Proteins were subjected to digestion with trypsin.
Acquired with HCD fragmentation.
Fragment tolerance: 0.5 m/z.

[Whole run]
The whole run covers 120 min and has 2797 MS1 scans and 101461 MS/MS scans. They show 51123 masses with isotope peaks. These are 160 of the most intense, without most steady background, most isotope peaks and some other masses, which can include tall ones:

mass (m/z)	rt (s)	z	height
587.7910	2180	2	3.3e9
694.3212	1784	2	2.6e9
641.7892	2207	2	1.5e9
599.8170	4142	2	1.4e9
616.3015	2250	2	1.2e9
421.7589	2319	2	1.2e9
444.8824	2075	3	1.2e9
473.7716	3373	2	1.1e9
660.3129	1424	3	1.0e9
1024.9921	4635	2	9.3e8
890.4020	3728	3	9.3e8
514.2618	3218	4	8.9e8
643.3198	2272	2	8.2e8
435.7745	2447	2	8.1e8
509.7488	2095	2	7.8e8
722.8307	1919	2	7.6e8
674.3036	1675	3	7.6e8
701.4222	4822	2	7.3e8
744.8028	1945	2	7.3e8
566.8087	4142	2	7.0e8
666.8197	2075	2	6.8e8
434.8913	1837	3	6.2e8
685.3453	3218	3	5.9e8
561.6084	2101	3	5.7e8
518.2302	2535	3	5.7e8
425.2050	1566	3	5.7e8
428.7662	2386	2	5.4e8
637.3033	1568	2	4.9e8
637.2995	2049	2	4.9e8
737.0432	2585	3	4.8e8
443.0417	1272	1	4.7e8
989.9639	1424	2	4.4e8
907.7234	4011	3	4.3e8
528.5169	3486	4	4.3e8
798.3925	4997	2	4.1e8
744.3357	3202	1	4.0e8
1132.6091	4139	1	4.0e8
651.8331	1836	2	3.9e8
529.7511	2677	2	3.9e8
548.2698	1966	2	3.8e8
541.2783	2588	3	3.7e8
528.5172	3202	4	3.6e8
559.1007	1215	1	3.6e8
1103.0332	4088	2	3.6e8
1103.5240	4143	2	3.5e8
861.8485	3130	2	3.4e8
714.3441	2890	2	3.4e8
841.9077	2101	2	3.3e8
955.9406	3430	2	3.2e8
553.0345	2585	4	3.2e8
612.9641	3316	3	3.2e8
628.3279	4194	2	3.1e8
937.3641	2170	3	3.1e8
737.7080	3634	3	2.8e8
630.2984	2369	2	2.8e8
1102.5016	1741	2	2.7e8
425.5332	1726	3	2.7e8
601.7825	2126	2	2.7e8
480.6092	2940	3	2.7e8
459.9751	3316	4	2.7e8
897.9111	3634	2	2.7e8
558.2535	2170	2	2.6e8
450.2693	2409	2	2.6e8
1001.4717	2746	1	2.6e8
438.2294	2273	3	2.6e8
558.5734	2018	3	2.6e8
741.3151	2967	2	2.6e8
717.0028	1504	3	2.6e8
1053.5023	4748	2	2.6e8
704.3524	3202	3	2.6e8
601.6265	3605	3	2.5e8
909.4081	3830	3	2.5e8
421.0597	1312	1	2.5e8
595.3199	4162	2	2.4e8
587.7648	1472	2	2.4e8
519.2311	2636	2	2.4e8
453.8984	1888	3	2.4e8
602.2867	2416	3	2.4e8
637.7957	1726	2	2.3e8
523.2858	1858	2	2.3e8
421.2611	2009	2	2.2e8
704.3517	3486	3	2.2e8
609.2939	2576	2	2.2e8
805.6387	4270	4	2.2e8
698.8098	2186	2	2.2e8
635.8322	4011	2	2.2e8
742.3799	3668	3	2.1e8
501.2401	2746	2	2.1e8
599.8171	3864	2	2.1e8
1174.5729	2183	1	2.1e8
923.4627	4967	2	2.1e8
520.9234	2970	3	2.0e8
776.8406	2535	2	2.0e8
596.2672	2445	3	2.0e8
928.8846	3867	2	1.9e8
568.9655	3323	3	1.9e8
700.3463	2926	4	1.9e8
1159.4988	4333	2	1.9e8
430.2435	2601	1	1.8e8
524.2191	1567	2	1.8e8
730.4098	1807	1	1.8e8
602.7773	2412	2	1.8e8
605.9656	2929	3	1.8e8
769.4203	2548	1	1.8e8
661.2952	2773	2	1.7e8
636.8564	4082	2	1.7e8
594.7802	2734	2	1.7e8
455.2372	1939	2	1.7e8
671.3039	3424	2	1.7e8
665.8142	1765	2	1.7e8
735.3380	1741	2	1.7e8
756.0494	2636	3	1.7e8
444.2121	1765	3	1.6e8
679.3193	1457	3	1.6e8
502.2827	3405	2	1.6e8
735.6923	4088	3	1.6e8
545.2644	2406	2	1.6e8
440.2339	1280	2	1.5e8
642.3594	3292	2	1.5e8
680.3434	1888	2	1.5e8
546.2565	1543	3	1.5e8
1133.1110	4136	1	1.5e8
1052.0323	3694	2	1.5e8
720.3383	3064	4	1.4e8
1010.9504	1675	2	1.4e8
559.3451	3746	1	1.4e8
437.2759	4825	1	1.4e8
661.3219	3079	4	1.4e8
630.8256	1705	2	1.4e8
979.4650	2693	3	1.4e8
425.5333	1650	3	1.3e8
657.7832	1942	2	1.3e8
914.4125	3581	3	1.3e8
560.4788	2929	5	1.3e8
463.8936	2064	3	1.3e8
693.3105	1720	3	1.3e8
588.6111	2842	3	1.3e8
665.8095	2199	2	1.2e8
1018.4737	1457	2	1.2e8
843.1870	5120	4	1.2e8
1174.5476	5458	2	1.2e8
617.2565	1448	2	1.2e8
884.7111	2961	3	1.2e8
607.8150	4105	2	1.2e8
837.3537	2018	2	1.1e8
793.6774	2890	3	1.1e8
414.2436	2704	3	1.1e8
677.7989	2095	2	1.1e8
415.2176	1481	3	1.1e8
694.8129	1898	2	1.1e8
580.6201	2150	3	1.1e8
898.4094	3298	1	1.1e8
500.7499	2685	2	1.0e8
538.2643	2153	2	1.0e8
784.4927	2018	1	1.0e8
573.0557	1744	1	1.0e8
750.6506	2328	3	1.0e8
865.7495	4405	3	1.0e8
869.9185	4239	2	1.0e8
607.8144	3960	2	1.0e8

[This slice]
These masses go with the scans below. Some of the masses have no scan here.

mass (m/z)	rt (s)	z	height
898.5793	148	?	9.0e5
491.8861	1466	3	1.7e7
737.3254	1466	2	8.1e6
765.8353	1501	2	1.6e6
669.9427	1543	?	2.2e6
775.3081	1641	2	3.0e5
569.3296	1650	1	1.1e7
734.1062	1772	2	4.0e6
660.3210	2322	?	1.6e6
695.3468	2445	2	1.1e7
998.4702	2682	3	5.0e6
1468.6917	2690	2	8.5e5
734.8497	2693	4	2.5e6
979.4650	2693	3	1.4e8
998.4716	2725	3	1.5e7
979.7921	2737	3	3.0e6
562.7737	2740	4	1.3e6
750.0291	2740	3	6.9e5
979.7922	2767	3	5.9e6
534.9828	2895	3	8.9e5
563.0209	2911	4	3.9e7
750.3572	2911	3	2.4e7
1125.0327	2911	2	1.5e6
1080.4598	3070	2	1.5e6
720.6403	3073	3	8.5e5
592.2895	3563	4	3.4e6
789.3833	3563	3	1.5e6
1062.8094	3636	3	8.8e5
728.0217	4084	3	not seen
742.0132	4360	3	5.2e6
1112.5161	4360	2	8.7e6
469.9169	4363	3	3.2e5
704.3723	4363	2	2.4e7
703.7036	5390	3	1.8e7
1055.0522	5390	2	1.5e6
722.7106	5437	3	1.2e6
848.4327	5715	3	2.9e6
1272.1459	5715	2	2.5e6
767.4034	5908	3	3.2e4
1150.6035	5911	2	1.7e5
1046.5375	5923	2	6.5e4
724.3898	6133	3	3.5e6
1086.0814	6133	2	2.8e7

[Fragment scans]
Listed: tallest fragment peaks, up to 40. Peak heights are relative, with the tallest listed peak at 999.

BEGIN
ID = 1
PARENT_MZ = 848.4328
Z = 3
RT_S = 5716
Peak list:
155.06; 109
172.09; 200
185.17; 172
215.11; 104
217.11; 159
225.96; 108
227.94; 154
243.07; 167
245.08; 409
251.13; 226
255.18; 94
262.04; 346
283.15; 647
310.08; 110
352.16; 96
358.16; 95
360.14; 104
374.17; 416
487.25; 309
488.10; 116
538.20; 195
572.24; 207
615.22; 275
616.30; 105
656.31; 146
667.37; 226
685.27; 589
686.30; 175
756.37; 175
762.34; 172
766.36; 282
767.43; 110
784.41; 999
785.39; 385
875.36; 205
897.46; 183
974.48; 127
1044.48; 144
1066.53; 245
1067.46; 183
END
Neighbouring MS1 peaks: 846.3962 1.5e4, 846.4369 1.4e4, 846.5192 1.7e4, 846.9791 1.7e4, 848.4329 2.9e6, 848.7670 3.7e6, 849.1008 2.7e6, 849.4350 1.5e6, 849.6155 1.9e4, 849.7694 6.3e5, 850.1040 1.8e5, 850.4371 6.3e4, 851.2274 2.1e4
Matches: {"LHTDAFVPGQPFELQFLVLENE": "90%"}
Ion assignments: 245.08 [y(2)-NH3], 251.13 [b(2)], 262.04 [y(2)], 352.16 [b(3)], 538.20 [b(5)], 656.31 [b(12)^2+], 667.37 [b(6)-H2O], 685.27 [b(6)], 686.30 [b(6) 13C], 756.37 [a(7)], 766.36 [b(7)-H2O], 767.43 [b(7)-H2O 13C], 784.41 [b(7)], 785.39 [b(7) 13C], 974.48 [y(8)-NH3], 1066.53 [b(10)], 1067.46 [b(10) 13C]

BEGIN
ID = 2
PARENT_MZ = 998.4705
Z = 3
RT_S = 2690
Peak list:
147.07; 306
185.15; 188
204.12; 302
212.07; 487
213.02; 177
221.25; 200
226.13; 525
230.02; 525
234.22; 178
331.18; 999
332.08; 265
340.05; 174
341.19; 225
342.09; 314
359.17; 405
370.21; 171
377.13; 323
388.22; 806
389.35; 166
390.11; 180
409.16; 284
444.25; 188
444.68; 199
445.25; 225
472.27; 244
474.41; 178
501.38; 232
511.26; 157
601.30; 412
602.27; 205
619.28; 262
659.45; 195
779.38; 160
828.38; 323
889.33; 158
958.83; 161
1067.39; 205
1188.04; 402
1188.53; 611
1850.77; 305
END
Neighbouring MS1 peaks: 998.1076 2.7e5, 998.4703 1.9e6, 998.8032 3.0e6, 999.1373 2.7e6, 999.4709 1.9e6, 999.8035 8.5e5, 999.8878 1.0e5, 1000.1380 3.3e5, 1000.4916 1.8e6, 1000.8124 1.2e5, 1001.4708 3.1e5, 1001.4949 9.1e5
Matches: {"QTFLEPQNSVSSEETD[+57.0215]DNKQNTLPSK": "10%", "QTFLEPQNSVSSEE[+57.0215]TDDNKQNTLPSK": "10%", "QTFLEPQNSVSSE[+57.0215]ETDDNKQNTLPSK": "10%", "QTFLEPQNSVSSEETDD[+57.0215]NKQNTLPSK": "5%"}
These differ only in where the modification sits.
Ion assignments, assuming the first: 147.07 [y(1)], 212.07 [b(2)-H2O], 230.02 [b(2)], 234.22 [y(2)], 331.18 [y(3)], 359.17 [b(3)-H2O], 377.13 [b(3)], 444.25 [y(4)], 472.27 [b(4)-H2O], 601.30 [b(5)-H2O], 619.28 [b(5)], 659.45 [y(6)], 1188.53 [y(21)^2+]

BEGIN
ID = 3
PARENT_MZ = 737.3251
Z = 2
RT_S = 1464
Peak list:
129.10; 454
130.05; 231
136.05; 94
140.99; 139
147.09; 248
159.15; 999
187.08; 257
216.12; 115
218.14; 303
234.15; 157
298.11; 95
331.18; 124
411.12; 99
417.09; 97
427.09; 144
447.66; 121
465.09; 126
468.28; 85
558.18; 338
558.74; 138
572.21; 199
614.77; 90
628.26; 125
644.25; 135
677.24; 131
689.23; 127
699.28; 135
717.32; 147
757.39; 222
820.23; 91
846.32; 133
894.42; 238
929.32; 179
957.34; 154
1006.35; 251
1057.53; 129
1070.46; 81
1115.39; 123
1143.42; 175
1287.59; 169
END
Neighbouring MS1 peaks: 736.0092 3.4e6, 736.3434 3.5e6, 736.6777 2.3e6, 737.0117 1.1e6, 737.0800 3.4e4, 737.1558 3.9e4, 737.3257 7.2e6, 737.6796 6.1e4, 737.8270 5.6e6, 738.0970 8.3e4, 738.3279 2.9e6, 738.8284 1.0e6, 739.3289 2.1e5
Matches: {"SVDDYHEC[+57.0215]HLAK": "99%"}
Ion assignments: 129.10 [y(1)-H2O], 136.05 [immonium Y], 147.09 [y(1)], 159.15 [a(2)], 187.08 [b(2)], 218.14 [y(2)], 331.18 [y(3)], 417.09 [b(4)], 447.66 [y(7)^2+], 468.28 [y(4)], 572.21 [b(9)^2+], 628.26 [y(5)], 644.25 [y(10)^2+], 699.28 [b(6)-H2O], 717.32 [b(6)], 757.39 [y(6)], 846.32 [b(7)], 894.42 [y(7)], 1006.35 [b(8)], 1057.53 [y(8)], 1115.39 [a(9)], 1143.42 [b(9)], 1287.59 [y(10)]

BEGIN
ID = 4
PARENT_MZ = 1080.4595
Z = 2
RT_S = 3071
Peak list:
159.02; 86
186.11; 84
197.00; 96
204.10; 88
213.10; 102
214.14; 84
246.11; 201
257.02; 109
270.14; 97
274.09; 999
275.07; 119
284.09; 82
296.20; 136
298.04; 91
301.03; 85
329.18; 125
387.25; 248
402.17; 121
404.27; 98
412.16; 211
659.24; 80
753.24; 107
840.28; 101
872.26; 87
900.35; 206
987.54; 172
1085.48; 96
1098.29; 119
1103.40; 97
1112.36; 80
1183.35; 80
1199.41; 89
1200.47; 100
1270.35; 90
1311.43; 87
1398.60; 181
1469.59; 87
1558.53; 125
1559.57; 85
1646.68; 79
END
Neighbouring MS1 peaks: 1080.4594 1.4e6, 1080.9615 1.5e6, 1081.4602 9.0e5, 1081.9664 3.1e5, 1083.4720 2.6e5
Matches: {"LC[+57.0215]LQSPENDHC[+57.0215]FPDAQSAA": "90%"}
Ion assignments: 246.11 [a(2)], 274.09 [b(2)], 387.25 [b(3)], 659.24 [y(7)], 1085.48 [y(10)-H2O], 1103.40 [y(10)], 1200.47 [y(11)-H2O], 1558.53 [y(14)], 1559.57 [y(14) 13C]

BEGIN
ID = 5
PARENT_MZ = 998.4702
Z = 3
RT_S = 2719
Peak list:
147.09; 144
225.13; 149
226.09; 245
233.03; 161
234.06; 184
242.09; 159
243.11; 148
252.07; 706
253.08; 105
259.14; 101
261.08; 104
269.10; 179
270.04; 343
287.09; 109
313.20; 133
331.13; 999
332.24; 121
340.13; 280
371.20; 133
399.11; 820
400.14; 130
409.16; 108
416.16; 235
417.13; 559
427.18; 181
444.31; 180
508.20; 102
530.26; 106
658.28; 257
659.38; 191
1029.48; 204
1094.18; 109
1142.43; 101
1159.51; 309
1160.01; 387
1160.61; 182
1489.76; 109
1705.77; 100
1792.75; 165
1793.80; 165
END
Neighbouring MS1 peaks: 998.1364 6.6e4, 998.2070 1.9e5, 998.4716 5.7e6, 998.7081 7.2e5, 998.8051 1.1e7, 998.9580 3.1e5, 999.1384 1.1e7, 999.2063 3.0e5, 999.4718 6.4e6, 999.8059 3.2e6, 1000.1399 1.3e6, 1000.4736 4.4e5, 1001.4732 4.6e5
Matches: {"[+57.0215]-QTFLEPQNSVSSEETDDNKQNTLPSK": "30%"}
Ion assignments: 147.09 [y(1)], 234.06 [y(2)], 259.14 [a(2)], 269.10 [b(2)-H2O], 270.04 [b(2)-NH3], 287.09 [b(2)], 313.20 [y(3)-H2O], 331.13 [y(3)], 416.16 [b(3)-H2O], 417.13 [b(3)-NH3], 427.18 [y(4)-NH3], 444.31 [y(4)], 508.20 [b(8)^2+], 530.26 [b(4)-NH3], 658.28 [b(5)-H2O], 1029.48 [y(9)], 1160.01 [y(21)^2+], 1489.76 [y(13)], 1705.77 [y(15)], 1792.75 [y(16)], 1793.80 [y(16) 13C]

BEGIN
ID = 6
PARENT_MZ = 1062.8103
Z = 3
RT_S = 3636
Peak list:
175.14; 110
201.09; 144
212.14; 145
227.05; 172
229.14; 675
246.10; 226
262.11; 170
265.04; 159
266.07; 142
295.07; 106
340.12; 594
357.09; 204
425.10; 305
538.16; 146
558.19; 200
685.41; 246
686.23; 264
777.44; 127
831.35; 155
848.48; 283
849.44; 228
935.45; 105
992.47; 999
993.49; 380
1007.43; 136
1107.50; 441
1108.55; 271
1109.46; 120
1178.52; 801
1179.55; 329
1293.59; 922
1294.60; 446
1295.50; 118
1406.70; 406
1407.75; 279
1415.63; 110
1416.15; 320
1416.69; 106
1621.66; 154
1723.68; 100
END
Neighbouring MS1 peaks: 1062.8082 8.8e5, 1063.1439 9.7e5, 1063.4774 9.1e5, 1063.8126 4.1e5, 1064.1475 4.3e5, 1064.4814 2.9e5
Matches: {"[+57.0215]-NGQPESEDKYGTTTSQLDADGSYFLYSR": "60%"}
Ion assignments: 175.14 [y(1)], 201.09 [a(2)], 212.14 [b(2)-NH3], 229.14 [b(2)], 262.11 [y(2)], 340.12 [b(3)-NH3], 357.09 [b(3)], 425.10 [y(3)], 538.16 [y(4)], 685.41 [y(5)], 831.35 [y(6)-NH3], 848.48 [y(6)], 935.45 [y(7)], 992.47 [y(8)], 993.49 [y(8) 13C], 1107.50 [y(9)], 1108.55 [y(9) 13C], 1178.52 [y(10)], 1179.55 [y(10) 13C], 1293.59 [y(11)], 1294.60 [y(11) 13C], 1406.70 [y(12)], 1407.75 [y(12) 13C], 1415.63 [y(25)^2+], 1621.66 [y(14)]

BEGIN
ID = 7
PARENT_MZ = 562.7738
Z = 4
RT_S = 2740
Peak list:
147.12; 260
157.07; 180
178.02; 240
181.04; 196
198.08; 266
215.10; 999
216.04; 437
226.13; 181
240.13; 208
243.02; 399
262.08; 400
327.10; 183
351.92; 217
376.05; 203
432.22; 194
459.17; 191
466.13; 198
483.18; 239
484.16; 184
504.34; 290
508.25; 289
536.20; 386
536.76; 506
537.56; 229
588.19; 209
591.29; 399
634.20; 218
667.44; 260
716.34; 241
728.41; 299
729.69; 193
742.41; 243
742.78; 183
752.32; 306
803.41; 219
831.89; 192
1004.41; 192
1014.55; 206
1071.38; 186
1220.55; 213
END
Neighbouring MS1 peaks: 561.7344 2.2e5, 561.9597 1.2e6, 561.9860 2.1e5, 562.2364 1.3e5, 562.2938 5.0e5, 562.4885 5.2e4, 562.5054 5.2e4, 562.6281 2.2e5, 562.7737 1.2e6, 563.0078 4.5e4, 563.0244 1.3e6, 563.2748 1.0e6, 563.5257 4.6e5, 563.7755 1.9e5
Matches: {"IESQENSKLSQEFHSLEDK": "99%"}
Ion assignments: 147.12 [y(1)], 215.10 [a(2)], 243.02 [b(2)], 262.08 [y(2)], 459.17 [b(8)^2+], 504.34 [y(4)], 591.29 [y(5)], 728.41 [y(6)], 752.32 [b(13)-H2O^2+ or b(13)-NH3^2+], 831.89 [y(14)^2+], 1004.41 [y(8)]

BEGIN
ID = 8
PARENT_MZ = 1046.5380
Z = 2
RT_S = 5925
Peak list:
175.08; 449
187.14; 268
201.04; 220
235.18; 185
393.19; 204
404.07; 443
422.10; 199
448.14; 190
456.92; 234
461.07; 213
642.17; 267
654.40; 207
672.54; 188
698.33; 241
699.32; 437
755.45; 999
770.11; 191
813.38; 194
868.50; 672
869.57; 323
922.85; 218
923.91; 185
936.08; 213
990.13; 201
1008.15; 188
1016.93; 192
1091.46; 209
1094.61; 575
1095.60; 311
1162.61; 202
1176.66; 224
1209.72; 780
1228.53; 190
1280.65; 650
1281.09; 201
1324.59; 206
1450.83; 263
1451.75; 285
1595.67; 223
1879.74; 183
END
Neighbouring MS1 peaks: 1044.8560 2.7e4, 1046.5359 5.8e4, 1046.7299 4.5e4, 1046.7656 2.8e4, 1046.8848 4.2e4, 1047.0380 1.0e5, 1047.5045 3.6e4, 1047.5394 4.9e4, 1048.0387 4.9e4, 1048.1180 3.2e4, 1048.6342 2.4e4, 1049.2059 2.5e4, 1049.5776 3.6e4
Matches: {"[-17.0265]-QLAC[+57.0215]GEGLADLIIGHLC[+57.0215]IR": "99%"}
Ion assignments: 175.08 [y(1)], 448.14 [y(3)], 642.17 [b(6)], 698.33 [y(5)], 699.32 [b(7)], 755.45 [y(6)], 868.50 [y(7)], 869.57 [y(7) 13C], 1094.61 [y(9)], 1095.60 [y(9) 13C], 1209.72 [y(10)], 1280.65 [y(11)], 1450.83 [y(13)], 1451.75 [y(13) 13C]

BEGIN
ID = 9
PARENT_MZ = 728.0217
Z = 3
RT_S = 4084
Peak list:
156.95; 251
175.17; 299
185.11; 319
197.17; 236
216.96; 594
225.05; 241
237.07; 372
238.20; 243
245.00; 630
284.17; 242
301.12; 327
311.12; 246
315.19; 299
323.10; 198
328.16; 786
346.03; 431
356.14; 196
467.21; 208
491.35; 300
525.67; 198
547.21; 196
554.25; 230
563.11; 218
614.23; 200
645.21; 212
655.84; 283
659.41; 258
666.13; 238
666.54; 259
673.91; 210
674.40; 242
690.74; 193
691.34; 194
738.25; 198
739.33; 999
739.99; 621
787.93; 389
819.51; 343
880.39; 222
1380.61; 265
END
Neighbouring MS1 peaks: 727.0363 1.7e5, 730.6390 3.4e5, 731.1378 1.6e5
Matches: {"DETYVPPPFSDDKFIFHK": "99%"}
Ion assignments: 216.96 [a(2)], 245.00 [b(2)], 284.17 [y(2)], 346.03 [b(3)], 525.67 [y(13)^3+ or y(8)^2+], 690.74 [y(11)^2+], 691.34 [y(5)], 739.33 [y(12)^2+], 787.93 [y(13)^2+], 819.51 [y(6)], 1380.61 [y(11)]

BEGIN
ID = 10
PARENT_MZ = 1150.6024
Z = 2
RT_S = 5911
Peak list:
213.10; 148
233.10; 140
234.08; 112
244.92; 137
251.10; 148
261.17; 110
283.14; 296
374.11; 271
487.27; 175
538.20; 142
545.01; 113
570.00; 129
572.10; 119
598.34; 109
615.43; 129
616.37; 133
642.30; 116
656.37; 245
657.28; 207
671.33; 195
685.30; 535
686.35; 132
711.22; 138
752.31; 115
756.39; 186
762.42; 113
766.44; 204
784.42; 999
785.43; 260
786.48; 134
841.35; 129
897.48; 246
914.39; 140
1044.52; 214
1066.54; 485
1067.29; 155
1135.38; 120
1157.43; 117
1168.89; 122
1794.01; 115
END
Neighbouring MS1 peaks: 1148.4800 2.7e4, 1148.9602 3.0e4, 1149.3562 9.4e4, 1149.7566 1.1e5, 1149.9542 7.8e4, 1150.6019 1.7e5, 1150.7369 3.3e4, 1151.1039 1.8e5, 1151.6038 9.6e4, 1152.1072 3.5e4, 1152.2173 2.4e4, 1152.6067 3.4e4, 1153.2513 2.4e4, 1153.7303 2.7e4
Against scan 1, this peptide measures about 243.09 Da lighter. The peaks in common include scan 1's b(2), b(5), b(6), b(7) and b(10).
Matches: {"LHTDAFVPGQPFELQFLVLE": "90%"}
Ion assignments: 233.10 [b(2)-H2O], 251.10 [b(2)], 261.17 [y(2)], 538.20 [b(5)], 685.30 [b(6)], 686.35 [b(6) 13C], 756.39 [a(7)], 766.44 [b(7)-H2O], 784.42 [b(7)], 785.43 [b(7) 13C], 914.39 [b(16)^2+], 1066.54 [b(10)]

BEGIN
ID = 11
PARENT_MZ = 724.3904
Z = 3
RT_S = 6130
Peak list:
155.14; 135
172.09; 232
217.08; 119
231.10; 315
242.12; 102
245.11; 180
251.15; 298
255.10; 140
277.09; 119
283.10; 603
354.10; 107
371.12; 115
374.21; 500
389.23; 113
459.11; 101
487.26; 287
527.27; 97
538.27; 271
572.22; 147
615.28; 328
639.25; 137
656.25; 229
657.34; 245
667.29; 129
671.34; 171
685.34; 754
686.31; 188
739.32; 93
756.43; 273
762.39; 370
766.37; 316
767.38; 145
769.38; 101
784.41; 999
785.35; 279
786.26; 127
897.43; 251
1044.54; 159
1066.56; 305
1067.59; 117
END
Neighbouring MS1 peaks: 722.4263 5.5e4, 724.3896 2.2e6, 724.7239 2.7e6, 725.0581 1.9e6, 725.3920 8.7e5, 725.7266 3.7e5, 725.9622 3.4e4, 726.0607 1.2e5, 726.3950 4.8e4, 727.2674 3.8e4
Compared with scan 10, the neutral mass is about 129.04 Da lighter. Shared peaks include scan 10's b(2), b(5), b(6), b(7) and b(10).
Matches: {"LHTDAFVPGQPFELQFLVL": "90%"}
Ion assignments: 231.10 [y(2)], 251.15 [b(2)], 538.27 [b(5)], 656.25 [b(12)^2+], 657.34 [a(6)], 667.29 [b(6)-H2O], 685.34 [b(6)], 686.31 [b(6) 13C], 756.43 [a(7)], 766.37 [b(7)-H2O], 767.38 [b(7)-H2O 13C], 784.41 [b(7)], 785.35 [b(7) 13C], 1066.56 [b(10)], 1067.59 [b(10) 13C]

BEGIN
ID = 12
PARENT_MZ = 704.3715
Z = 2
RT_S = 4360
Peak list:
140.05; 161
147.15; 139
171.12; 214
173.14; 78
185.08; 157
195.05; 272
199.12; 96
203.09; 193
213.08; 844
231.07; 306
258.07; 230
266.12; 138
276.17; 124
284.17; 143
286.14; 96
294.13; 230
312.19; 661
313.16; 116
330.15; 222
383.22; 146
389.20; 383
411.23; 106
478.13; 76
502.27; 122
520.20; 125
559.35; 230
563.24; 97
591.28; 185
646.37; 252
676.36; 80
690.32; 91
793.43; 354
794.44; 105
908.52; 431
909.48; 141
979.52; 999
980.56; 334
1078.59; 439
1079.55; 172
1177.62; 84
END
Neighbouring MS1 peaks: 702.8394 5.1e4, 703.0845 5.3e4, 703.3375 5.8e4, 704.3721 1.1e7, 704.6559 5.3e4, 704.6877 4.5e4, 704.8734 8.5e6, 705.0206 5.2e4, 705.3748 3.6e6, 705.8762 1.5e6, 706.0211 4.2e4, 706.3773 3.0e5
Matches: {"ETVVADFSGLLEK": "99%"}
Ion assignments: 147.15 [y(1)], 203.09 [a(2)], 213.08 [b(2)-H2O], 231.07 [b(2)], 258.07 [y(2)-H2O], 276.17 [y(2)], 312.19 [b(3)-H2O], 330.15 [b(3)], 389.20 [y(3)], 411.23 [b(4)-H2O], 502.27 [y(4)], 559.35 [y(5)], 646.37 [y(6)], 793.43 [y(7)], 794.44 [y(7) 13C], 908.52 [y(8)], 909.48 [y(8) 13C], 979.52 [y(9)], 980.56 [y(9) 13C], 1078.59 [y(10)], 1079.55 [y(10) 13C], 1177.62 [y(11)]

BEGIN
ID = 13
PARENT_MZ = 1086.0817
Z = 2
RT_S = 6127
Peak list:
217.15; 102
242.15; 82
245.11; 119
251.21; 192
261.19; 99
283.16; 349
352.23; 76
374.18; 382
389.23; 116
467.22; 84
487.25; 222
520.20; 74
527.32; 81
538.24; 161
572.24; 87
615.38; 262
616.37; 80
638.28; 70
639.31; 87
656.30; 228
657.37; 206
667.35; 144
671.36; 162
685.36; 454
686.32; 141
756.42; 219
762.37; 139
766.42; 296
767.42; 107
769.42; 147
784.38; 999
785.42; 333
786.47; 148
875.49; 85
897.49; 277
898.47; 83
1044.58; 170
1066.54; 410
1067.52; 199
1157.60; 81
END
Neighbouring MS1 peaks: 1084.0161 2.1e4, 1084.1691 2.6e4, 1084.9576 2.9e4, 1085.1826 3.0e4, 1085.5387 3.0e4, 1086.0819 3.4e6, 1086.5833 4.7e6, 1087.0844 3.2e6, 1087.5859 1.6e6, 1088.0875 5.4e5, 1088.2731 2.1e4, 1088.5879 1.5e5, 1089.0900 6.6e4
The same neutral mass as scan 11, in a different charge state and at about the same time. The peaks in common include that scan's b(2), b(5), b(6), b(7) and b(10).
Matches: {"LHTDAFVPGQPFELQFLVL": "90%"}
Ion assignments: 251.21 [b(2)], 352.23 [b(3)], 467.22 [b(4)], 520.20 [b(5)-H2O], 538.24 [b(5)], 667.35 [b(6)-H2O], 685.36 [b(6)], 686.32 [b(6) 13C], 756.42 [a(7)], 766.42 [b(7)-H2O], 767.42 [b(7)-H2O 13C], 784.38 [b(7)], 785.42 [b(7) 13C], 1066.54 [b(10)], 1067.52 [b(10) 13C]

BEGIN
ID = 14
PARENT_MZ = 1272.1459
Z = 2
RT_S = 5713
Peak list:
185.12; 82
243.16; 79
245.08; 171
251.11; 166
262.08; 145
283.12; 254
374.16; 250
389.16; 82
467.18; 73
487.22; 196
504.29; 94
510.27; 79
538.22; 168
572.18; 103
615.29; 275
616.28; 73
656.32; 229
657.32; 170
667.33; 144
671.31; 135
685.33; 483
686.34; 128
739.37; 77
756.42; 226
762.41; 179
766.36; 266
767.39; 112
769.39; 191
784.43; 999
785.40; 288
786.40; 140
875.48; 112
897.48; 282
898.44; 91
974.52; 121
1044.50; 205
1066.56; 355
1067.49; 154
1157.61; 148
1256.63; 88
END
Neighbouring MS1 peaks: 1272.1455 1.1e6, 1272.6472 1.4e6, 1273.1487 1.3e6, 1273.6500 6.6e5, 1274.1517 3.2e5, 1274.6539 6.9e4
Same neutral mass as scan 1, at another charge and at about the same time. The peaks in common include that scan's b(2), b(5), b(6), b(7), b(10) and y(2).
Matches: {"LHTDAFVPGQPFELQFLVLENE": "90%"}
Ion assignments: 245.08 [y(2)-NH3], 251.11 [b(2)], 262.08 [y(2)], 374.16 [y(3)-NH3], 467.18 [b(4)], 487.22 [y(4)-NH3], 504.29 [y(4)], 510.27 [a(5)], 538.22 [b(5)], 667.33 [b(6)-H2O], 685.33 [b(6)], 686.34 [b(6) 13C], 756.42 [a(7)], 766.36 [b(7)-H2O], 767.39 [b(7)-H2O 13C], 784.43 [b(7)], 785.40 [b(7) 13C], 974.52 [y(8)-NH3], 1066.56 [b(10)], 1067.49 [b(10) 13C]

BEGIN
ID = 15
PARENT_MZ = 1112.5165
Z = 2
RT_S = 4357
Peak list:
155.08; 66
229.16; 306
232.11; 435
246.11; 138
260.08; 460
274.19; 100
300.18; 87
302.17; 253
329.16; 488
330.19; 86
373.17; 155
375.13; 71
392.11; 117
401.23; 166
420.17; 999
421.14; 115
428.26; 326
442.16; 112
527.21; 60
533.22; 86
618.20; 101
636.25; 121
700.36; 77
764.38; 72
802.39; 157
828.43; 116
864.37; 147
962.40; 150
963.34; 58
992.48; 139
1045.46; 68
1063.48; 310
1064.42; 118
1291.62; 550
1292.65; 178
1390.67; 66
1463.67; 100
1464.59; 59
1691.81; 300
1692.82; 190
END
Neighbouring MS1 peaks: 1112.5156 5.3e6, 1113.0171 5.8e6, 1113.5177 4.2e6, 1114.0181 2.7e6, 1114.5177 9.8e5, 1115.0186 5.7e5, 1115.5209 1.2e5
Matches: {"C[+57.0215]VC[+57.0215]LPGFVPSDKPNYC[+57.0215]TPL": "99%"}
Ion assignments: 229.16 [y(2)], 232.11 [a(2)], 260.08 [b(2)], 330.19 [y(3)], 392.11 [a(3)], 420.17 [b(3)], 421.14 [b(3) 13C], 533.22 [b(4)], 636.25 [y(5)-NH3], 864.37 [y(7)], 992.48 [y(8)], 1291.62 [y(11)], 1292.65 [y(11) 13C], 1390.67 [y(12)], 1691.81 [y(15)], 1692.82 [y(15) 13C]

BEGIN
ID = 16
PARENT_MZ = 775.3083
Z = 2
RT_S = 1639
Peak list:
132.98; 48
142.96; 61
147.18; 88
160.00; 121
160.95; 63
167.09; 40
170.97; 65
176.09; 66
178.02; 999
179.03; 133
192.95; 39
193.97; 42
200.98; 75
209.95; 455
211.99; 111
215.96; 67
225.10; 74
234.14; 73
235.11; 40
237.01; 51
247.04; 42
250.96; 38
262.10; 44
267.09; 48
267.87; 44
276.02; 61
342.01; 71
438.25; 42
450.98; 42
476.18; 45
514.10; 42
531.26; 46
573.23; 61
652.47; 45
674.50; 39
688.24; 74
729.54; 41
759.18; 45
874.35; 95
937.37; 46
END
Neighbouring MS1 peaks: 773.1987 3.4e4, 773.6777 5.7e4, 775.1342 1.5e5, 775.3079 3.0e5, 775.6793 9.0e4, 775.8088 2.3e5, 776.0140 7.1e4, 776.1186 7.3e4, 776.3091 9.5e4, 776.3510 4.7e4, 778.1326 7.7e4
Matches: {"LSTDC[+57.0215]VDADGSSHAD": "90%"}
Ion assignments: 200.98 [b(2)], 342.01 [y(3)], 573.23 [y(6)], 688.24 [y(7)], 759.18 [y(8)], 874.35 [y(9)]

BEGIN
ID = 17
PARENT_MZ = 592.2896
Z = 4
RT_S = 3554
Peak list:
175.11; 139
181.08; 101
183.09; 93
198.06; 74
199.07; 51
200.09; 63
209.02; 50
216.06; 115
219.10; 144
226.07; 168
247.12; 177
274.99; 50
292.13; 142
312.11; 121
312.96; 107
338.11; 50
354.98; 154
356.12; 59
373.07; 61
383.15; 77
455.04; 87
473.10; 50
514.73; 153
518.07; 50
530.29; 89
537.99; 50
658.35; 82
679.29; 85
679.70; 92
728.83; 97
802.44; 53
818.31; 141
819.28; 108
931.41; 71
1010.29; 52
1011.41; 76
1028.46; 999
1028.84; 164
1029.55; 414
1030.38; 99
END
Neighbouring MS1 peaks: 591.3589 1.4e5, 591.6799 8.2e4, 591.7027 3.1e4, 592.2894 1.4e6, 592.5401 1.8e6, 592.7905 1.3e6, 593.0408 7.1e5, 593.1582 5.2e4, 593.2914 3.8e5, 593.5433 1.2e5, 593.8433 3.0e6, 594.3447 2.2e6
Matches: {"ENEYQVFVNSKPIC[+57.0215]QFAHR": "99%"}
Ion assignments: 175.11 [y(1)], 216.06 [a(2)], 226.07 [b(2)-H2O], 312.11 [y(2)], 373.07 [b(3)], 383.15 [y(3)], 514.73 [y(8)^2+], 518.07 [b(4)-H2O], 530.29 [y(4)], 658.35 [y(5)], 679.70 [y(11)^2+], 728.83 [y(12)^2+], 802.44 [y(13)^2+], 818.31 [y(6)], 931.41 [y(7)], 1011.41 [y(8)-NH3], 1028.46 [y(8)]

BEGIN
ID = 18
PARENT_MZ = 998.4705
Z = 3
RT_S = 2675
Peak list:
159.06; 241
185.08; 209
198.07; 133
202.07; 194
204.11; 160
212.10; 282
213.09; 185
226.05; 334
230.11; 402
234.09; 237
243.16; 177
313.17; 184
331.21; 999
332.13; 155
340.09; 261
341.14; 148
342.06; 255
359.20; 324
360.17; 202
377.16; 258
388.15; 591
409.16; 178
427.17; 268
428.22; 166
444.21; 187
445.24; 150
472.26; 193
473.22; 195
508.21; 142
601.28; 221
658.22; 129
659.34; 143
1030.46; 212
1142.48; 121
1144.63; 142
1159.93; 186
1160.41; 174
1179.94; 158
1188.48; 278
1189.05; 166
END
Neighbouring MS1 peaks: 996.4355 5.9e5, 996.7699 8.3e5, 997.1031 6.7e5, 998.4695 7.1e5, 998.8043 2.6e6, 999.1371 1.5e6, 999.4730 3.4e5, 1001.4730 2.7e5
Matches: {"QTFLE[+57.0215]PQNSVSSEETDDNKQNTLPSK": "10%", "QTFLEPQNSVSSEETD[+57.0215]DNKQNTLPSK": "10%", "QTFLEPQNSVSSEE[+57.0215]TDDNKQNTLPSK": "10%", "QTFLEPQNSVSSE[+57.0215]ETDDNKQNTLPSK": "10%"}
These differ only in where the modification sits.
Ion assignments, assuming the first: 202.07 [a(2)], 212.10 [b(2)-H2O], 230.11 [b(2)], 234.09 [y(2)], 313.17 [y(3)-H2O], 331.21 [y(3)], 359.20 [b(3)-H2O], 377.16 [b(3)], 427.17 [y(4)-NH3], 444.21 [y(4)], 472.26 [b(4)-H2O], 473.22 [b(4)-NH3], 508.21 [b(8)^2+], 601.28 [b(10)^2+], 658.22 [b(5)-H2O], 659.34 [y(6)], 1144.63 [y(10)]

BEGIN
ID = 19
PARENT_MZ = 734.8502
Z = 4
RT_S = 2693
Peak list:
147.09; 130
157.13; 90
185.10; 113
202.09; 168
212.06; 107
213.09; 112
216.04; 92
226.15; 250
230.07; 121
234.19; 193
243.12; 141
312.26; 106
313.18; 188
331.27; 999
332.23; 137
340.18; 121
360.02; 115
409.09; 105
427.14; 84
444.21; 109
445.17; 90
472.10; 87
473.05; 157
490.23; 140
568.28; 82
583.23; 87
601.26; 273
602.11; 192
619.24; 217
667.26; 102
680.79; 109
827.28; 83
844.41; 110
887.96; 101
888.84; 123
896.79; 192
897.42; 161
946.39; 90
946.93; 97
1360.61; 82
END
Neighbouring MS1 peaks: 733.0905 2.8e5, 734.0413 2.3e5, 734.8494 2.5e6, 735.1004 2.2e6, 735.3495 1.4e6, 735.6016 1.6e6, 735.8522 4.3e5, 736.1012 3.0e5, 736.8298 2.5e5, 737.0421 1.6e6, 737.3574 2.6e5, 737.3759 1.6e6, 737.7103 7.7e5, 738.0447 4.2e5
Matches: {"QTFLEPQNSVSSEETDDNKQNTLPSK": "90%"}
Ion assignments: 147.09 [y(1)], 202.09 [a(2)], 212.06 [b(2)-H2O], 213.09 [b(2)-NH3], 216.04 [y(2)-H2O], 230.07 [b(2)], 234.19 [y(2)], 313.18 [y(3)-H2O], 331.27 [y(3)], 427.14 [y(4)-NH3], 444.21 [y(4)], 490.23 [b(4)], 601.26 [b(5)-H2O], 619.24 [b(5)], 680.79 [y(12)^2+], 827.28 [b(7)-NH3], 844.41 [b(7)], 887.96 [b(16)-H2O^2+ or y(16)-H2O^2+], 896.79 [y(16)^2+ or b(16)^2+], 946.93 [y(17)^2+], 1360.61 [y(12)]

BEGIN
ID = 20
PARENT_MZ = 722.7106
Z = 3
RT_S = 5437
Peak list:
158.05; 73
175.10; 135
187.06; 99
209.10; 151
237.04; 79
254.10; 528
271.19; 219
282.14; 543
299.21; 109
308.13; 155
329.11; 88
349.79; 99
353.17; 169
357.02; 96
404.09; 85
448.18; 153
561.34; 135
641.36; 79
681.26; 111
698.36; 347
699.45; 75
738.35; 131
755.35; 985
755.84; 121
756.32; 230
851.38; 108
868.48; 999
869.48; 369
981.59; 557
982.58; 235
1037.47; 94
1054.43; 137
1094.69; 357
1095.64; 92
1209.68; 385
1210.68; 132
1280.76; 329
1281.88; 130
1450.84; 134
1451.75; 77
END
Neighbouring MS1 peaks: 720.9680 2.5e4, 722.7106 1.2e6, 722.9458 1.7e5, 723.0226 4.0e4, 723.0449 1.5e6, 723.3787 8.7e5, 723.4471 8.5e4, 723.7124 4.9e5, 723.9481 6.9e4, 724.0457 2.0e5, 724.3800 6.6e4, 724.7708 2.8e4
Matches: {"[+57.0215]-QLAC[+57.0215]GEGLADLIIGHLC[+57.0215]IR": "30%"}
Ion assignments: 175.10 [y(1)], 271.19 [a(2) or y(2)-NH3], 282.14 [b(2)-NH3], 299.21 [b(2)], 349.79 [y(5)^2+], 353.17 [b(3)-NH3], 404.09 [y(10)^3+], 448.18 [y(3)], 561.34 [y(4)], 698.36 [y(5)], 699.45 [y(5) 13C], 738.35 [y(6)-NH3], 755.35 [y(6)], 868.48 [y(7)], 869.48 [y(7) 13C], 981.59 [y(8)], 982.58 [y(8) 13C], 1054.43 [b(10)-H2O], 1094.69 [y(9)], 1095.64 [y(9) 13C], 1209.68 [y(10)], 1210.68 [y(10) 13C], 1280.76 [y(11)], 1281.88 [y(11) 13C], 1450.84 [y(13)]

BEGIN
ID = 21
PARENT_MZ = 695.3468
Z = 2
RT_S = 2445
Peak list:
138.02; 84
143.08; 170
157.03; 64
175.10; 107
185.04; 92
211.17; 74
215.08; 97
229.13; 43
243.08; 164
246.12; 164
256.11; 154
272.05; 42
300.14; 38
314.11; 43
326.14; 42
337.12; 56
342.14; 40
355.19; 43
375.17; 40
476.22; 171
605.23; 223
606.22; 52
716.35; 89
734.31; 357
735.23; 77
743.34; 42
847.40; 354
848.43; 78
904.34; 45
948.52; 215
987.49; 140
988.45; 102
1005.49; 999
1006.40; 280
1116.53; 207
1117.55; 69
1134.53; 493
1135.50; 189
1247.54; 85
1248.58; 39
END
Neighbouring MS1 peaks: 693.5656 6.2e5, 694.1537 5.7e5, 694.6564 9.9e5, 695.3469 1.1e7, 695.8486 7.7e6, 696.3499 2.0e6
Matches: {"AALEGTLEETEAR": "99%"}
Ion assignments: 143.08 [b(2)], 157.03 [y(1)-H2O], 175.10 [y(1)], 229.13 [y(2)-NH3], 246.12 [y(2)], 256.11 [b(3)], 375.17 [y(3)], 476.22 [y(4)], 605.23 [y(5)], 606.22 [y(5) 13C], 716.35 [y(6)-H2O], 734.31 [y(6)], 735.23 [y(6) 13C], 847.40 [y(7)], 848.43 [y(7) 13C], 948.52 [y(8)], 987.49 [y(9)-H2O or a(10)], 1005.49 [y(9)], 1006.40 [y(9) 13C], 1116.53 [y(10)-H2O or a(11)], 1134.53 [y(10)], 1135.50 [y(10) 13C], 1247.54 [y(11)], 1248.58 [y(11) 13C]

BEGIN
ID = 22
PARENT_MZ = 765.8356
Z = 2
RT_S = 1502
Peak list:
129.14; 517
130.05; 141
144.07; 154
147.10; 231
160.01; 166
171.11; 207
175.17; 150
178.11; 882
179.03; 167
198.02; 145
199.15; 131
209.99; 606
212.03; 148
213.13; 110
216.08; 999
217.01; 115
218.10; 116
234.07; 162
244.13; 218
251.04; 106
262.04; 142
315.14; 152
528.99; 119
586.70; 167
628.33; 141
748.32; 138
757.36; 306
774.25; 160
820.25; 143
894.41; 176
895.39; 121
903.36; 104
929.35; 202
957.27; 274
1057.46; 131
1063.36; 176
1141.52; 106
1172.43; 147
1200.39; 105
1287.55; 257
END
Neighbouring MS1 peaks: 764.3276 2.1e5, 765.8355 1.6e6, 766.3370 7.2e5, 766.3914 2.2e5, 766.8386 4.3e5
Relative to scan 3, the neutral mass is about 57.02 Da heavier. The peaks in common include scan 3's y(1), y(2), y(5), y(6), y(7), y(8) and y(10). Moved by the same mass: that scan's b(2) to 244.13, b(6) to 774.25, b(7) to 903.36, b(8) to 1063.36, b(9) to 1200.39.
Matches: {"[+57.0215]-SVDDYHEC[+57.0215]HLAK": "60%"}
Ion assignments: 129.14 [y(1)-H2O], 147.10 [y(1)], 216.08 [a(2)], 218.10 [y(2)], 244.13 [b(2)], 586.70 [y(9)^2+], 628.33 [y(5)], 757.36 [y(6)], 774.25 [b(6)], 894.41 [y(7)], 895.39 [y(7) 13C], 903.36 [b(7)], 1057.46 [y(8)], 1063.36 [b(8)], 1172.43 [y(9)], 1200.39 [b(9)], 1287.55 [y(10)]

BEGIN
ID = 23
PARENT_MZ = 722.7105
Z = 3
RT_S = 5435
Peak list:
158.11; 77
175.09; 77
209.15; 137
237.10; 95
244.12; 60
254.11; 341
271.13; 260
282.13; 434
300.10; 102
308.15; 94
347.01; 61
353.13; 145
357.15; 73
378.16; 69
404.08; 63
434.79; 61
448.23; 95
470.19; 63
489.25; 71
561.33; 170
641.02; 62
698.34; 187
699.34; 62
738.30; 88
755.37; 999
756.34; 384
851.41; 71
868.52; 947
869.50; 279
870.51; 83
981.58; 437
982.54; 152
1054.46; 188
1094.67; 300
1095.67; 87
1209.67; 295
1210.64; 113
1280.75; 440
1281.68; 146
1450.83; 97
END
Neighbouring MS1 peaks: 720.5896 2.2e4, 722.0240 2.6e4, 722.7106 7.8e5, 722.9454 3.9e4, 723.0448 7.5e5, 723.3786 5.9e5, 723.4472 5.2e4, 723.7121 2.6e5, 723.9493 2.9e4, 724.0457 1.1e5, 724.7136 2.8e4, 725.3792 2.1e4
Matches: not identified

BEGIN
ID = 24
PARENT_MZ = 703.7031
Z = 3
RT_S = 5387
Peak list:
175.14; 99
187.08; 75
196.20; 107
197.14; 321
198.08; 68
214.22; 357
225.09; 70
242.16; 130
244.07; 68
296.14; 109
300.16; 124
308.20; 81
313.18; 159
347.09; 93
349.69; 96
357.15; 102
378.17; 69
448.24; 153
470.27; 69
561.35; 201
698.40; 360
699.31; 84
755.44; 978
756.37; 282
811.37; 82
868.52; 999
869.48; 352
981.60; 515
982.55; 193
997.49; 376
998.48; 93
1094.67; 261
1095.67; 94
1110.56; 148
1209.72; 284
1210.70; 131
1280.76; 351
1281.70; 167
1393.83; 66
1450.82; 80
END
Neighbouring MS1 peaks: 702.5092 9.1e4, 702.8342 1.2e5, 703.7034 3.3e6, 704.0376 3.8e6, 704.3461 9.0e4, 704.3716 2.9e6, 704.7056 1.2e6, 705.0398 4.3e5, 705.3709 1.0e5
Relative to scan 8, the neutral mass is about 17.03 Da heavier. Recurring here: scan 8's y(3), y(5), y(6), y(7), y(9), y(10), y(11) and y(13).
Matches: {"QLAC[+57.0215]GEGLADLIIGHLC[+57.0215]IR": "99%"}
Ion assignments: 175.14 [y(1)], 214.22 [a(2)], 242.16 [b(2)], 296.14 [b(3)-NH3], 313.18 [b(3)], 349.69 [y(5)^2+], 378.17 [y(6)^2+], 448.24 [y(3)], 561.35 [y(4)], 698.40 [y(5)], 755.44 [y(6)], 756.37 [y(6) 13C], 811.37 [b(8)-H2O], 868.52 [y(7)], 869.48 [y(7) 13C], 981.60 [y(8)], 982.55 [y(8) 13C], 997.49 [b(10)-H2O], 998.48 [b(10)-H2O 13C], 1094.67 [y(9)], 1095.67 [y(9) 13C], 1110.56 [b(11)-H2O], 1209.72 [y(10)], 1210.70 [y(10) 13C], 1280.76 [y(11)], 1281.70 [y(11) 13C], 1393.83 [y(12)], 1450.82 [y(13)]

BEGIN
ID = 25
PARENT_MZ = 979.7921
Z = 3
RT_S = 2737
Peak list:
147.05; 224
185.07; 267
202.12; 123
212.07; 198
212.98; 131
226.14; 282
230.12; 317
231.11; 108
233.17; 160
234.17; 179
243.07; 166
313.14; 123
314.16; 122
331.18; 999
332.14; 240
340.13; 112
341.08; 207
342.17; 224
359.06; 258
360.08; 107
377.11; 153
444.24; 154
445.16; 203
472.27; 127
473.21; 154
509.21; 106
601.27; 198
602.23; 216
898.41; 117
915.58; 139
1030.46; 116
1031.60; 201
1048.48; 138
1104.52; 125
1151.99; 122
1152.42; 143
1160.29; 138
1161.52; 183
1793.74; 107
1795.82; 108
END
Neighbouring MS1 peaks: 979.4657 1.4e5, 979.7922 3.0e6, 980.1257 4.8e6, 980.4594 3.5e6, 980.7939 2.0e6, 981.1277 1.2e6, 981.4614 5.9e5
Compared with scan 19, the neutral mass is about 0.98 Da heavier. The peaks in common include that scan's b(2), y(1), y(2), y(3) and y(4).
Matches: {"QTFLEPQNSVSSEETDDN[+0.9840]KQNTLPSK": "75%", "QTFLEPQNSVSSEETDDNKQN[+0.9840]TLPSK": "5%", "QTFLEPQNSVSSEETDDNKQ[+0.9840]NTLPSK": "5%"}
These differ only in where the modification sits.
Ion assignments, assuming the first: 147.05 [y(1)], 202.12 [a(2)], 212.07 [b(2)-H2O], 230.12 [b(2)], 234.17 [y(2)], 313.14 [y(3)-H2O], 331.18 [y(3)], 377.11 [b(3)], 444.24 [y(4)], 472.27 [b(4)-H2O], 473.21 [b(4)-NH3], 601.27 [b(5)-H2O], 602.23 [b(5)-NH3], 898.41 [y(8)-NH3], 915.58 [y(8)], 1030.46 [y(9)], 1160.29 [y(21)^2+], 1793.74 [y(16)]

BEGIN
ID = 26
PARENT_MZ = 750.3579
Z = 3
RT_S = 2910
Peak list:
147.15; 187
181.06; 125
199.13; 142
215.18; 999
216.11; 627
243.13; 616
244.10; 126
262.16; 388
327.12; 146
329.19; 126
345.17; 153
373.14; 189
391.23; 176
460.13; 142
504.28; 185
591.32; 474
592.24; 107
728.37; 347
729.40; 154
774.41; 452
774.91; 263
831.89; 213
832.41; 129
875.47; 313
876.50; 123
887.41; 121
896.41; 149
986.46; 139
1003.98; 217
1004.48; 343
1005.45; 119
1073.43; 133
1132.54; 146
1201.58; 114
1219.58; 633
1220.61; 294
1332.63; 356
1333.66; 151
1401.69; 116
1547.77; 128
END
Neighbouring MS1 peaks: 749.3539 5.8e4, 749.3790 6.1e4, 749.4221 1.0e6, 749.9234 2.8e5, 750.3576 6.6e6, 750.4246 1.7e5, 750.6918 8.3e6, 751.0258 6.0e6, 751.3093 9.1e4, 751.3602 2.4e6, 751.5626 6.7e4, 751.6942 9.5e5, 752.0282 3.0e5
Compared with scan 7, the neutral mass is about 0.99 Da heavier. The peaks in common include scan 7's b(2), y(1), y(2), y(4), y(5), y(6), y(8) and y(14)^2+.
Matches: {"IESQEN[+0.9840]SKLSQEFHSLEDK": "90%"}
Ion assignments: 147.15 [y(1)], 215.18 [a(2)], 243.13 [b(2)], 262.16 [y(2)], 373.14 [y(3)-H2O], 391.23 [y(3)], 504.28 [y(4)], 591.32 [y(5)], 592.24 [y(5) 13C], 728.37 [y(6)], 729.40 [y(6) 13C], 774.41 [y(13)^2+], 831.89 [y(14)^2+], 875.47 [y(7)], 876.50 [y(7) 13C], 887.41 [y(15)-H2O^2+], 896.41 [y(15)^2+], 986.46 [y(8)-H2O], 1003.98 [y(17)^2+], 1004.48 [y(8)], 1005.45 [y(8) 13C], 1132.54 [y(9)], 1201.58 [y(10)-H2O], 1219.58 [y(10)], 1220.61 [y(10) 13C], 1332.63 [y(11)], 1333.66 [y(11) 13C], 1547.77 [y(13)]

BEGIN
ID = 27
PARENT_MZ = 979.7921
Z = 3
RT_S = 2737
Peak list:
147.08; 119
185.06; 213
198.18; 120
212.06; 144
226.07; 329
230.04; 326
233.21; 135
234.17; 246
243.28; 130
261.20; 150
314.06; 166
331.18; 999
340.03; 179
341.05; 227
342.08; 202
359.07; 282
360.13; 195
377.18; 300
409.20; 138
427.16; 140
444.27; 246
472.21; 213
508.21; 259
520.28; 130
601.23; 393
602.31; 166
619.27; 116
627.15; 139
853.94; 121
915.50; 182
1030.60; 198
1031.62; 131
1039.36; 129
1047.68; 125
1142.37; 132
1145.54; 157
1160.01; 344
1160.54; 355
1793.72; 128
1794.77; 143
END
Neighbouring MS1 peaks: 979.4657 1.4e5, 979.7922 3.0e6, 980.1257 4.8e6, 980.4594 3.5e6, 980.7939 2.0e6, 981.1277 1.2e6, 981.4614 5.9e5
Relative to scan 19, this peptide measures about 0.98 Da heavier. Shared peaks include that scan's b(2), b(5), y(1), y(2), y(3) and y(4).
Matches: {"QTFLEPQNSVSSEETDDN[+0.9840]KQNTLPSK": "80%", "QTFLEPQNSVSSEETDDNKQN[+0.9840]TLPSK": "10%", "QTFLEPQNSVSSEETDDNKQ[+0.9840]NTLPSK": "5%"}
These differ only in where the modification sits.
Ion assignments, assuming the first: 147.08 [y(1)], 212.06 [b(2)-H2O], 230.04 [b(2)], 234.17 [y(2)], 314.06 [y(3)-NH3], 331.18 [y(3)], 377.18 [b(3)], 427.16 [y(4)-NH3], 444.27 [y(4)], 472.21 [b(4)-H2O], 601.23 [b(5)-H2O], 619.27 [b(5)], 853.94 [y(15)^2+], 915.50 [y(8)], 1030.60 [y(9)], 1031.62 [y(9) 13C], 1047.68 [y(19)^2+], 1145.54 [y(10)], 1160.01 [y(21)^2+], 1793.72 [y(16)], 1794.77 [y(16) 13C]

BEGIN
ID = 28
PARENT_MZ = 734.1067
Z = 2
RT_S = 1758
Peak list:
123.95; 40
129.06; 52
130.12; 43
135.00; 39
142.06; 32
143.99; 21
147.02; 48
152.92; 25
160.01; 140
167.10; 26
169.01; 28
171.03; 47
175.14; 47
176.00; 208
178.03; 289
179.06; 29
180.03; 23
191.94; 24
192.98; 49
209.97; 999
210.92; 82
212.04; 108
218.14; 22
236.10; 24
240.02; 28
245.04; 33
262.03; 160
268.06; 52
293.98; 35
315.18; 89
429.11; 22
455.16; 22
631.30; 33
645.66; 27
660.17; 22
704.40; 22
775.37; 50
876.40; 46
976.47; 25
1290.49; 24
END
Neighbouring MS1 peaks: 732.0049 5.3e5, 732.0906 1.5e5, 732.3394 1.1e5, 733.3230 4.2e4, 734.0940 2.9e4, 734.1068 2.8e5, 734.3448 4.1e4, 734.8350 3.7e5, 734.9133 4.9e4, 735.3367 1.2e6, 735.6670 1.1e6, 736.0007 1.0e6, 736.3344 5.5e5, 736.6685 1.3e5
Matches: no peptide assigned

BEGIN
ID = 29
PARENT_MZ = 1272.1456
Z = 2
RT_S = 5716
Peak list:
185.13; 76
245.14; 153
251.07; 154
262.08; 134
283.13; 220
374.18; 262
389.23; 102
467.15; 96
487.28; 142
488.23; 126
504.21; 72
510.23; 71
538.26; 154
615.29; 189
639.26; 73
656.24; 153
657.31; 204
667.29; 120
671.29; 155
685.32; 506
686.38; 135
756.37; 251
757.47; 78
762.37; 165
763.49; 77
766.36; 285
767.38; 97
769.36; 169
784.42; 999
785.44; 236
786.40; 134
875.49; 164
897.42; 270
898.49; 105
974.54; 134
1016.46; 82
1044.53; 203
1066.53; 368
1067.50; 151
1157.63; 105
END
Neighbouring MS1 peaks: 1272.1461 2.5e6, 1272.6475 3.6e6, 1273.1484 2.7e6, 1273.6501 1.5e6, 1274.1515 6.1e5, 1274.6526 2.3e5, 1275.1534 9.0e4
The same neutral mass as scan 1, in a different charge state and at about the same time. The peaks in common include scan 1's b(2), b(5), b(6), b(7), b(10) and y(2).
Matches: {"LHTDAFVPGQPFELQFLVLENE": "90%"}
Ion assignments: 245.14 [y(2)-NH3], 251.07 [b(2)], 262.08 [y(2)], 374.18 [y(3)-NH3], 467.15 [b(4)], 504.21 [y(4)], 510.23 [a(5)], 538.26 [b(5)], 657.31 [a(6)], 667.29 [b(6)-H2O], 685.32 [b(6)], 686.38 [b(6) 13C], 756.37 [a(7)], 766.36 [b(7)-H2O], 767.38 [b(7)-H2O 13C], 784.42 [b(7)], 785.44 [b(7) 13C], 974.54 [y(8)-NH3], 1066.53 [b(10)], 1067.50 [b(10) 13C]

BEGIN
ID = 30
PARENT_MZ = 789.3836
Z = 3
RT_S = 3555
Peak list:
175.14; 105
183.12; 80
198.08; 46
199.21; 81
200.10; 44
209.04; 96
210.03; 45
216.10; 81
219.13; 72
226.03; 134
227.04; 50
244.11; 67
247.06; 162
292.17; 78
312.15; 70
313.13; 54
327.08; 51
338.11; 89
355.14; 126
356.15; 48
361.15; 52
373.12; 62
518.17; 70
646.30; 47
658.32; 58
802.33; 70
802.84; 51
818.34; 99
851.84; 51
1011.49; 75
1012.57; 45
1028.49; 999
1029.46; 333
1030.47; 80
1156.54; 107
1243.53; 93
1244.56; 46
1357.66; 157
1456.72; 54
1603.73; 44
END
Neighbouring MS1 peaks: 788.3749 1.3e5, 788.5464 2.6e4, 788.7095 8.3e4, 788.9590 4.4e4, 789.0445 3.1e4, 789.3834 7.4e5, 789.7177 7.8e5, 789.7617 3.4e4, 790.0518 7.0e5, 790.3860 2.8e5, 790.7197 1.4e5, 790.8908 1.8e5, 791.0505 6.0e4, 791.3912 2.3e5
The same neutral mass as scan 17, at another charge and at about the same time. Shared peaks include scan 17's b(3), y(1), y(2), y(5), y(6), y(8) and y(13)^2+.
Matches: {"ENEYQVFVNSKPIC[+57.0215]QFAHR": "99%"}
Ion assignments: 175.14 [y(1)], 216.10 [a(2)], 226.03 [b(2)-H2O], 244.11 [b(2)], 312.15 [y(2)], 355.14 [b(3)-H2O], 373.12 [b(3)], 518.17 [b(4)-H2O], 646.30 [b(5)-H2O], 658.32 [y(5)], 802.33 [y(13)^2+], 818.34 [y(6)], 851.84 [y(14)^2+], 1011.49 [y(8)-NH3], 1012.57 [y(8)-NH3 13C], 1028.49 [y(8)], 1029.46 [y(8) 13C], 1156.54 [y(9)], 1243.53 [y(10)], 1244.56 [y(10) 13C], 1357.66 [y(11)], 1456.72 [y(12)], 1603.73 [y(13)]

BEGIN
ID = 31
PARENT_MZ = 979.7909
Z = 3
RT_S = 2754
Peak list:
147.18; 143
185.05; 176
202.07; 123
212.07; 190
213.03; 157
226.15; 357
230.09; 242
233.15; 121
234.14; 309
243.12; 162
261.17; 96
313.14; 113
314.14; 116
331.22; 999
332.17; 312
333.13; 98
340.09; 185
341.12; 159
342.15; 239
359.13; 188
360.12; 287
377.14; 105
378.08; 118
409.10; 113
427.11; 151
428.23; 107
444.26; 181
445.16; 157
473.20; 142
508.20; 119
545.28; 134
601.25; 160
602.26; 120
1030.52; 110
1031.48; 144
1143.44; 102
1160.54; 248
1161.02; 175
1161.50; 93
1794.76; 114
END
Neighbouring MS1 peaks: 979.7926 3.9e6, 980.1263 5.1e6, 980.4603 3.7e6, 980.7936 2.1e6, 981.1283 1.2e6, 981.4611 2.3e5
Matches: {"QTFLEPQNSVSSEETDDNKQN[+0.9840]TLPSK": "45%", "QTFLEPQNSVSSEETDDN[+0.9840]KQNTLPSK": "25%", "QTFLEPQNSVSSEETDDNKQ[+0.9840]NTLPSK": "15%"}
These differ only in where the modification sits.
Ion assignments, assuming the first: 147.18 [y(1)], 202.07 [a(2)], 212.07 [b(2)-H2O], 230.09 [b(2)], 234.14 [y(2)], 313.14 [y(3)-H2O], 314.14 [y(3)-NH3], 331.22 [y(3)], 359.13 [b(3)-H2O], 360.12 [b(3)-NH3], 377.14 [b(3)], 444.26 [y(4)], 473.20 [b(4)-NH3], 545.28 [y(5)], 601.25 [b(5)-H2O], 1030.52 [y(9)]

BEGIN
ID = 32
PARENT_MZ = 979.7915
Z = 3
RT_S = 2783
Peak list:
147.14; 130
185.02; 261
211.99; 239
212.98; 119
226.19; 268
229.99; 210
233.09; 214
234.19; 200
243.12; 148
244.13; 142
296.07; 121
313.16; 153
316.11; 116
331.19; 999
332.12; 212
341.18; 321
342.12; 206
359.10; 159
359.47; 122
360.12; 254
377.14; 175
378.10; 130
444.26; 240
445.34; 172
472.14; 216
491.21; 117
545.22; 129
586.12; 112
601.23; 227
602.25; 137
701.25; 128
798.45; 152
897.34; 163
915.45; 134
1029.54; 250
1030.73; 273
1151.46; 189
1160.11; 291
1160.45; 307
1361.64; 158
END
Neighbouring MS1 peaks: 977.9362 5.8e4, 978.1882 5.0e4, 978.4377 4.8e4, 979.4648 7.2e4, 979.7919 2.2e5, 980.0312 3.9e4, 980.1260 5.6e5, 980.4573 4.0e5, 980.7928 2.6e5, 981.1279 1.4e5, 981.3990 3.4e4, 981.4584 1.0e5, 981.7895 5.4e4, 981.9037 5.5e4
Matches: {"QTFLEPQNSVSSEETDDN[+0.9840]KQNTLPSK": "50%", "QTFLEPQNSVSSEETDDNKQN[+0.9840]TLPSK": "25%", "QTFLEPQNSVSSEETDDNKQ[+0.9840]NTLPSK": "5%"}
These differ only in where the modification sits.
Ion assignments, assuming the first: 147.14 [y(1)], 229.99 [b(2)], 313.16 [y(3)-H2O], 331.19 [y(3)], 360.12 [b(3)-NH3], 377.14 [b(3)], 444.26 [y(4)], 545.22 [y(5)], 601.23 [b(5)-H2O], 897.34 [y(16)^2+ or b(16)^2+], 915.45 [y(8)], 1160.45 [y(21)^2+], 1361.64 [y(12)]

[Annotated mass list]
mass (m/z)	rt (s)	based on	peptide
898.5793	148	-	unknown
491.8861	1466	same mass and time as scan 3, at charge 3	SVDDYHEC[+57.0215]HLAK
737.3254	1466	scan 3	SVDDYHEC[+57.0215]HLAK
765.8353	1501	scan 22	[+57.0215]-SVDDYHEC[+57.0215]HLAK (uncertain)
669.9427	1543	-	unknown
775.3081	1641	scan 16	LSTDC[+57.0215]VDADGSSHAD
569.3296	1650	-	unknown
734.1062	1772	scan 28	unknown
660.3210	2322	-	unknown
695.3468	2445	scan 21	AALEGTLEETEAR
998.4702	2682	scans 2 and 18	QTFLE[+57.0215]PQNSVSSEETDDNKQNTLPSK (only a guess)
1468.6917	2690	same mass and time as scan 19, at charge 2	QTFLEPQNSVSSEETDDNKQNTLPSK
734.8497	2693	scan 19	QTFLEPQNSVSSEETDDNKQNTLPSK
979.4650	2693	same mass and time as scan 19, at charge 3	QTFLEPQNSVSSEETDDNKQNTLPSK
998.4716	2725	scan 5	[+57.0215]-QTFLEPQNSVSSEETDDNKQNTLPSK (only a guess)
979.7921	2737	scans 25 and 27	QTFLEPQNSVSSEETDDN[+0.9840]KQNTLPSK (site uncertain)
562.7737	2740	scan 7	IESQENSKLSQEFHSLEDK
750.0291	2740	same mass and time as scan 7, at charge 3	IESQENSKLSQEFHSLEDK
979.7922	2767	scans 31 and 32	QTFLEPQNSVSSEETDDN[+0.9840]KQNTLPSK (only a guess)
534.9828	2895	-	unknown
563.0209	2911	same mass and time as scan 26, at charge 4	IESQEN[+0.9840]SKLSQEFHSLEDK
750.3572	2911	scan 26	IESQEN[+0.9840]SKLSQEFHSLEDK
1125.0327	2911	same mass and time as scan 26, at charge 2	IESQEN[+0.9840]SKLSQEFHSLEDK
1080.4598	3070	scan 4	LC[+57.0215]LQSPENDHC[+57.0215]FPDAQSAA
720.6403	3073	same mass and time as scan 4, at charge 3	LC[+57.0215]LQSPENDHC[+57.0215]FPDAQSAA
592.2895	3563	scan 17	ENEYQVFVNSKPIC[+57.0215]QFAHR
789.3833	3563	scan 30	ENEYQVFVNSKPIC[+57.0215]QFAHR
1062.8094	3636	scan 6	[+57.0215]-NGQPESEDKYGTTTSQLDADGSYFLYSR (uncertain)
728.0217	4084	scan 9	DETYVPPPFSDDKFIFHK
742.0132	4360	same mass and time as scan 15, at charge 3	C[+57.0215]VC[+57.0215]LPGFVPSDKPNYC[+57.0215]TPL
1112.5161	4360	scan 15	C[+57.0215]VC[+57.0215]LPGFVPSDKPNYC[+57.0215]TPL
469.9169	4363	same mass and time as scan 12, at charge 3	ETVVADFSGLLEK
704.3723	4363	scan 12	ETVVADFSGLLEK
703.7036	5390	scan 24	QLAC[+57.0215]GEGLADLIIGHLC[+57.0215]IR
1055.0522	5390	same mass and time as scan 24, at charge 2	QLAC[+57.0215]GEGLADLIIGHLC[+57.0215]IR
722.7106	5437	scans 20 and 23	[+57.0215]-QLAC[+57.0215]GEGLADLIIGHLC[+57.0215]IR (only a guess)
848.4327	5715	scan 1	LHTDAFVPGQPFELQFLVLENE
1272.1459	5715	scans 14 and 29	LHTDAFVPGQPFELQFLVLENE
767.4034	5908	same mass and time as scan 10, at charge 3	LHTDAFVPGQPFELQFLVLE
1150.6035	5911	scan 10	LHTDAFVPGQPFELQFLVLE
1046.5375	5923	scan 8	[-17.0265]-QLAC[+57.0215]GEGLADLIIGHLC[+57.0215]IR
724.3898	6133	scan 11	LHTDAFVPGQPFELQFLVL
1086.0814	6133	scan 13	LHTDAFVPGQPFELQFLVL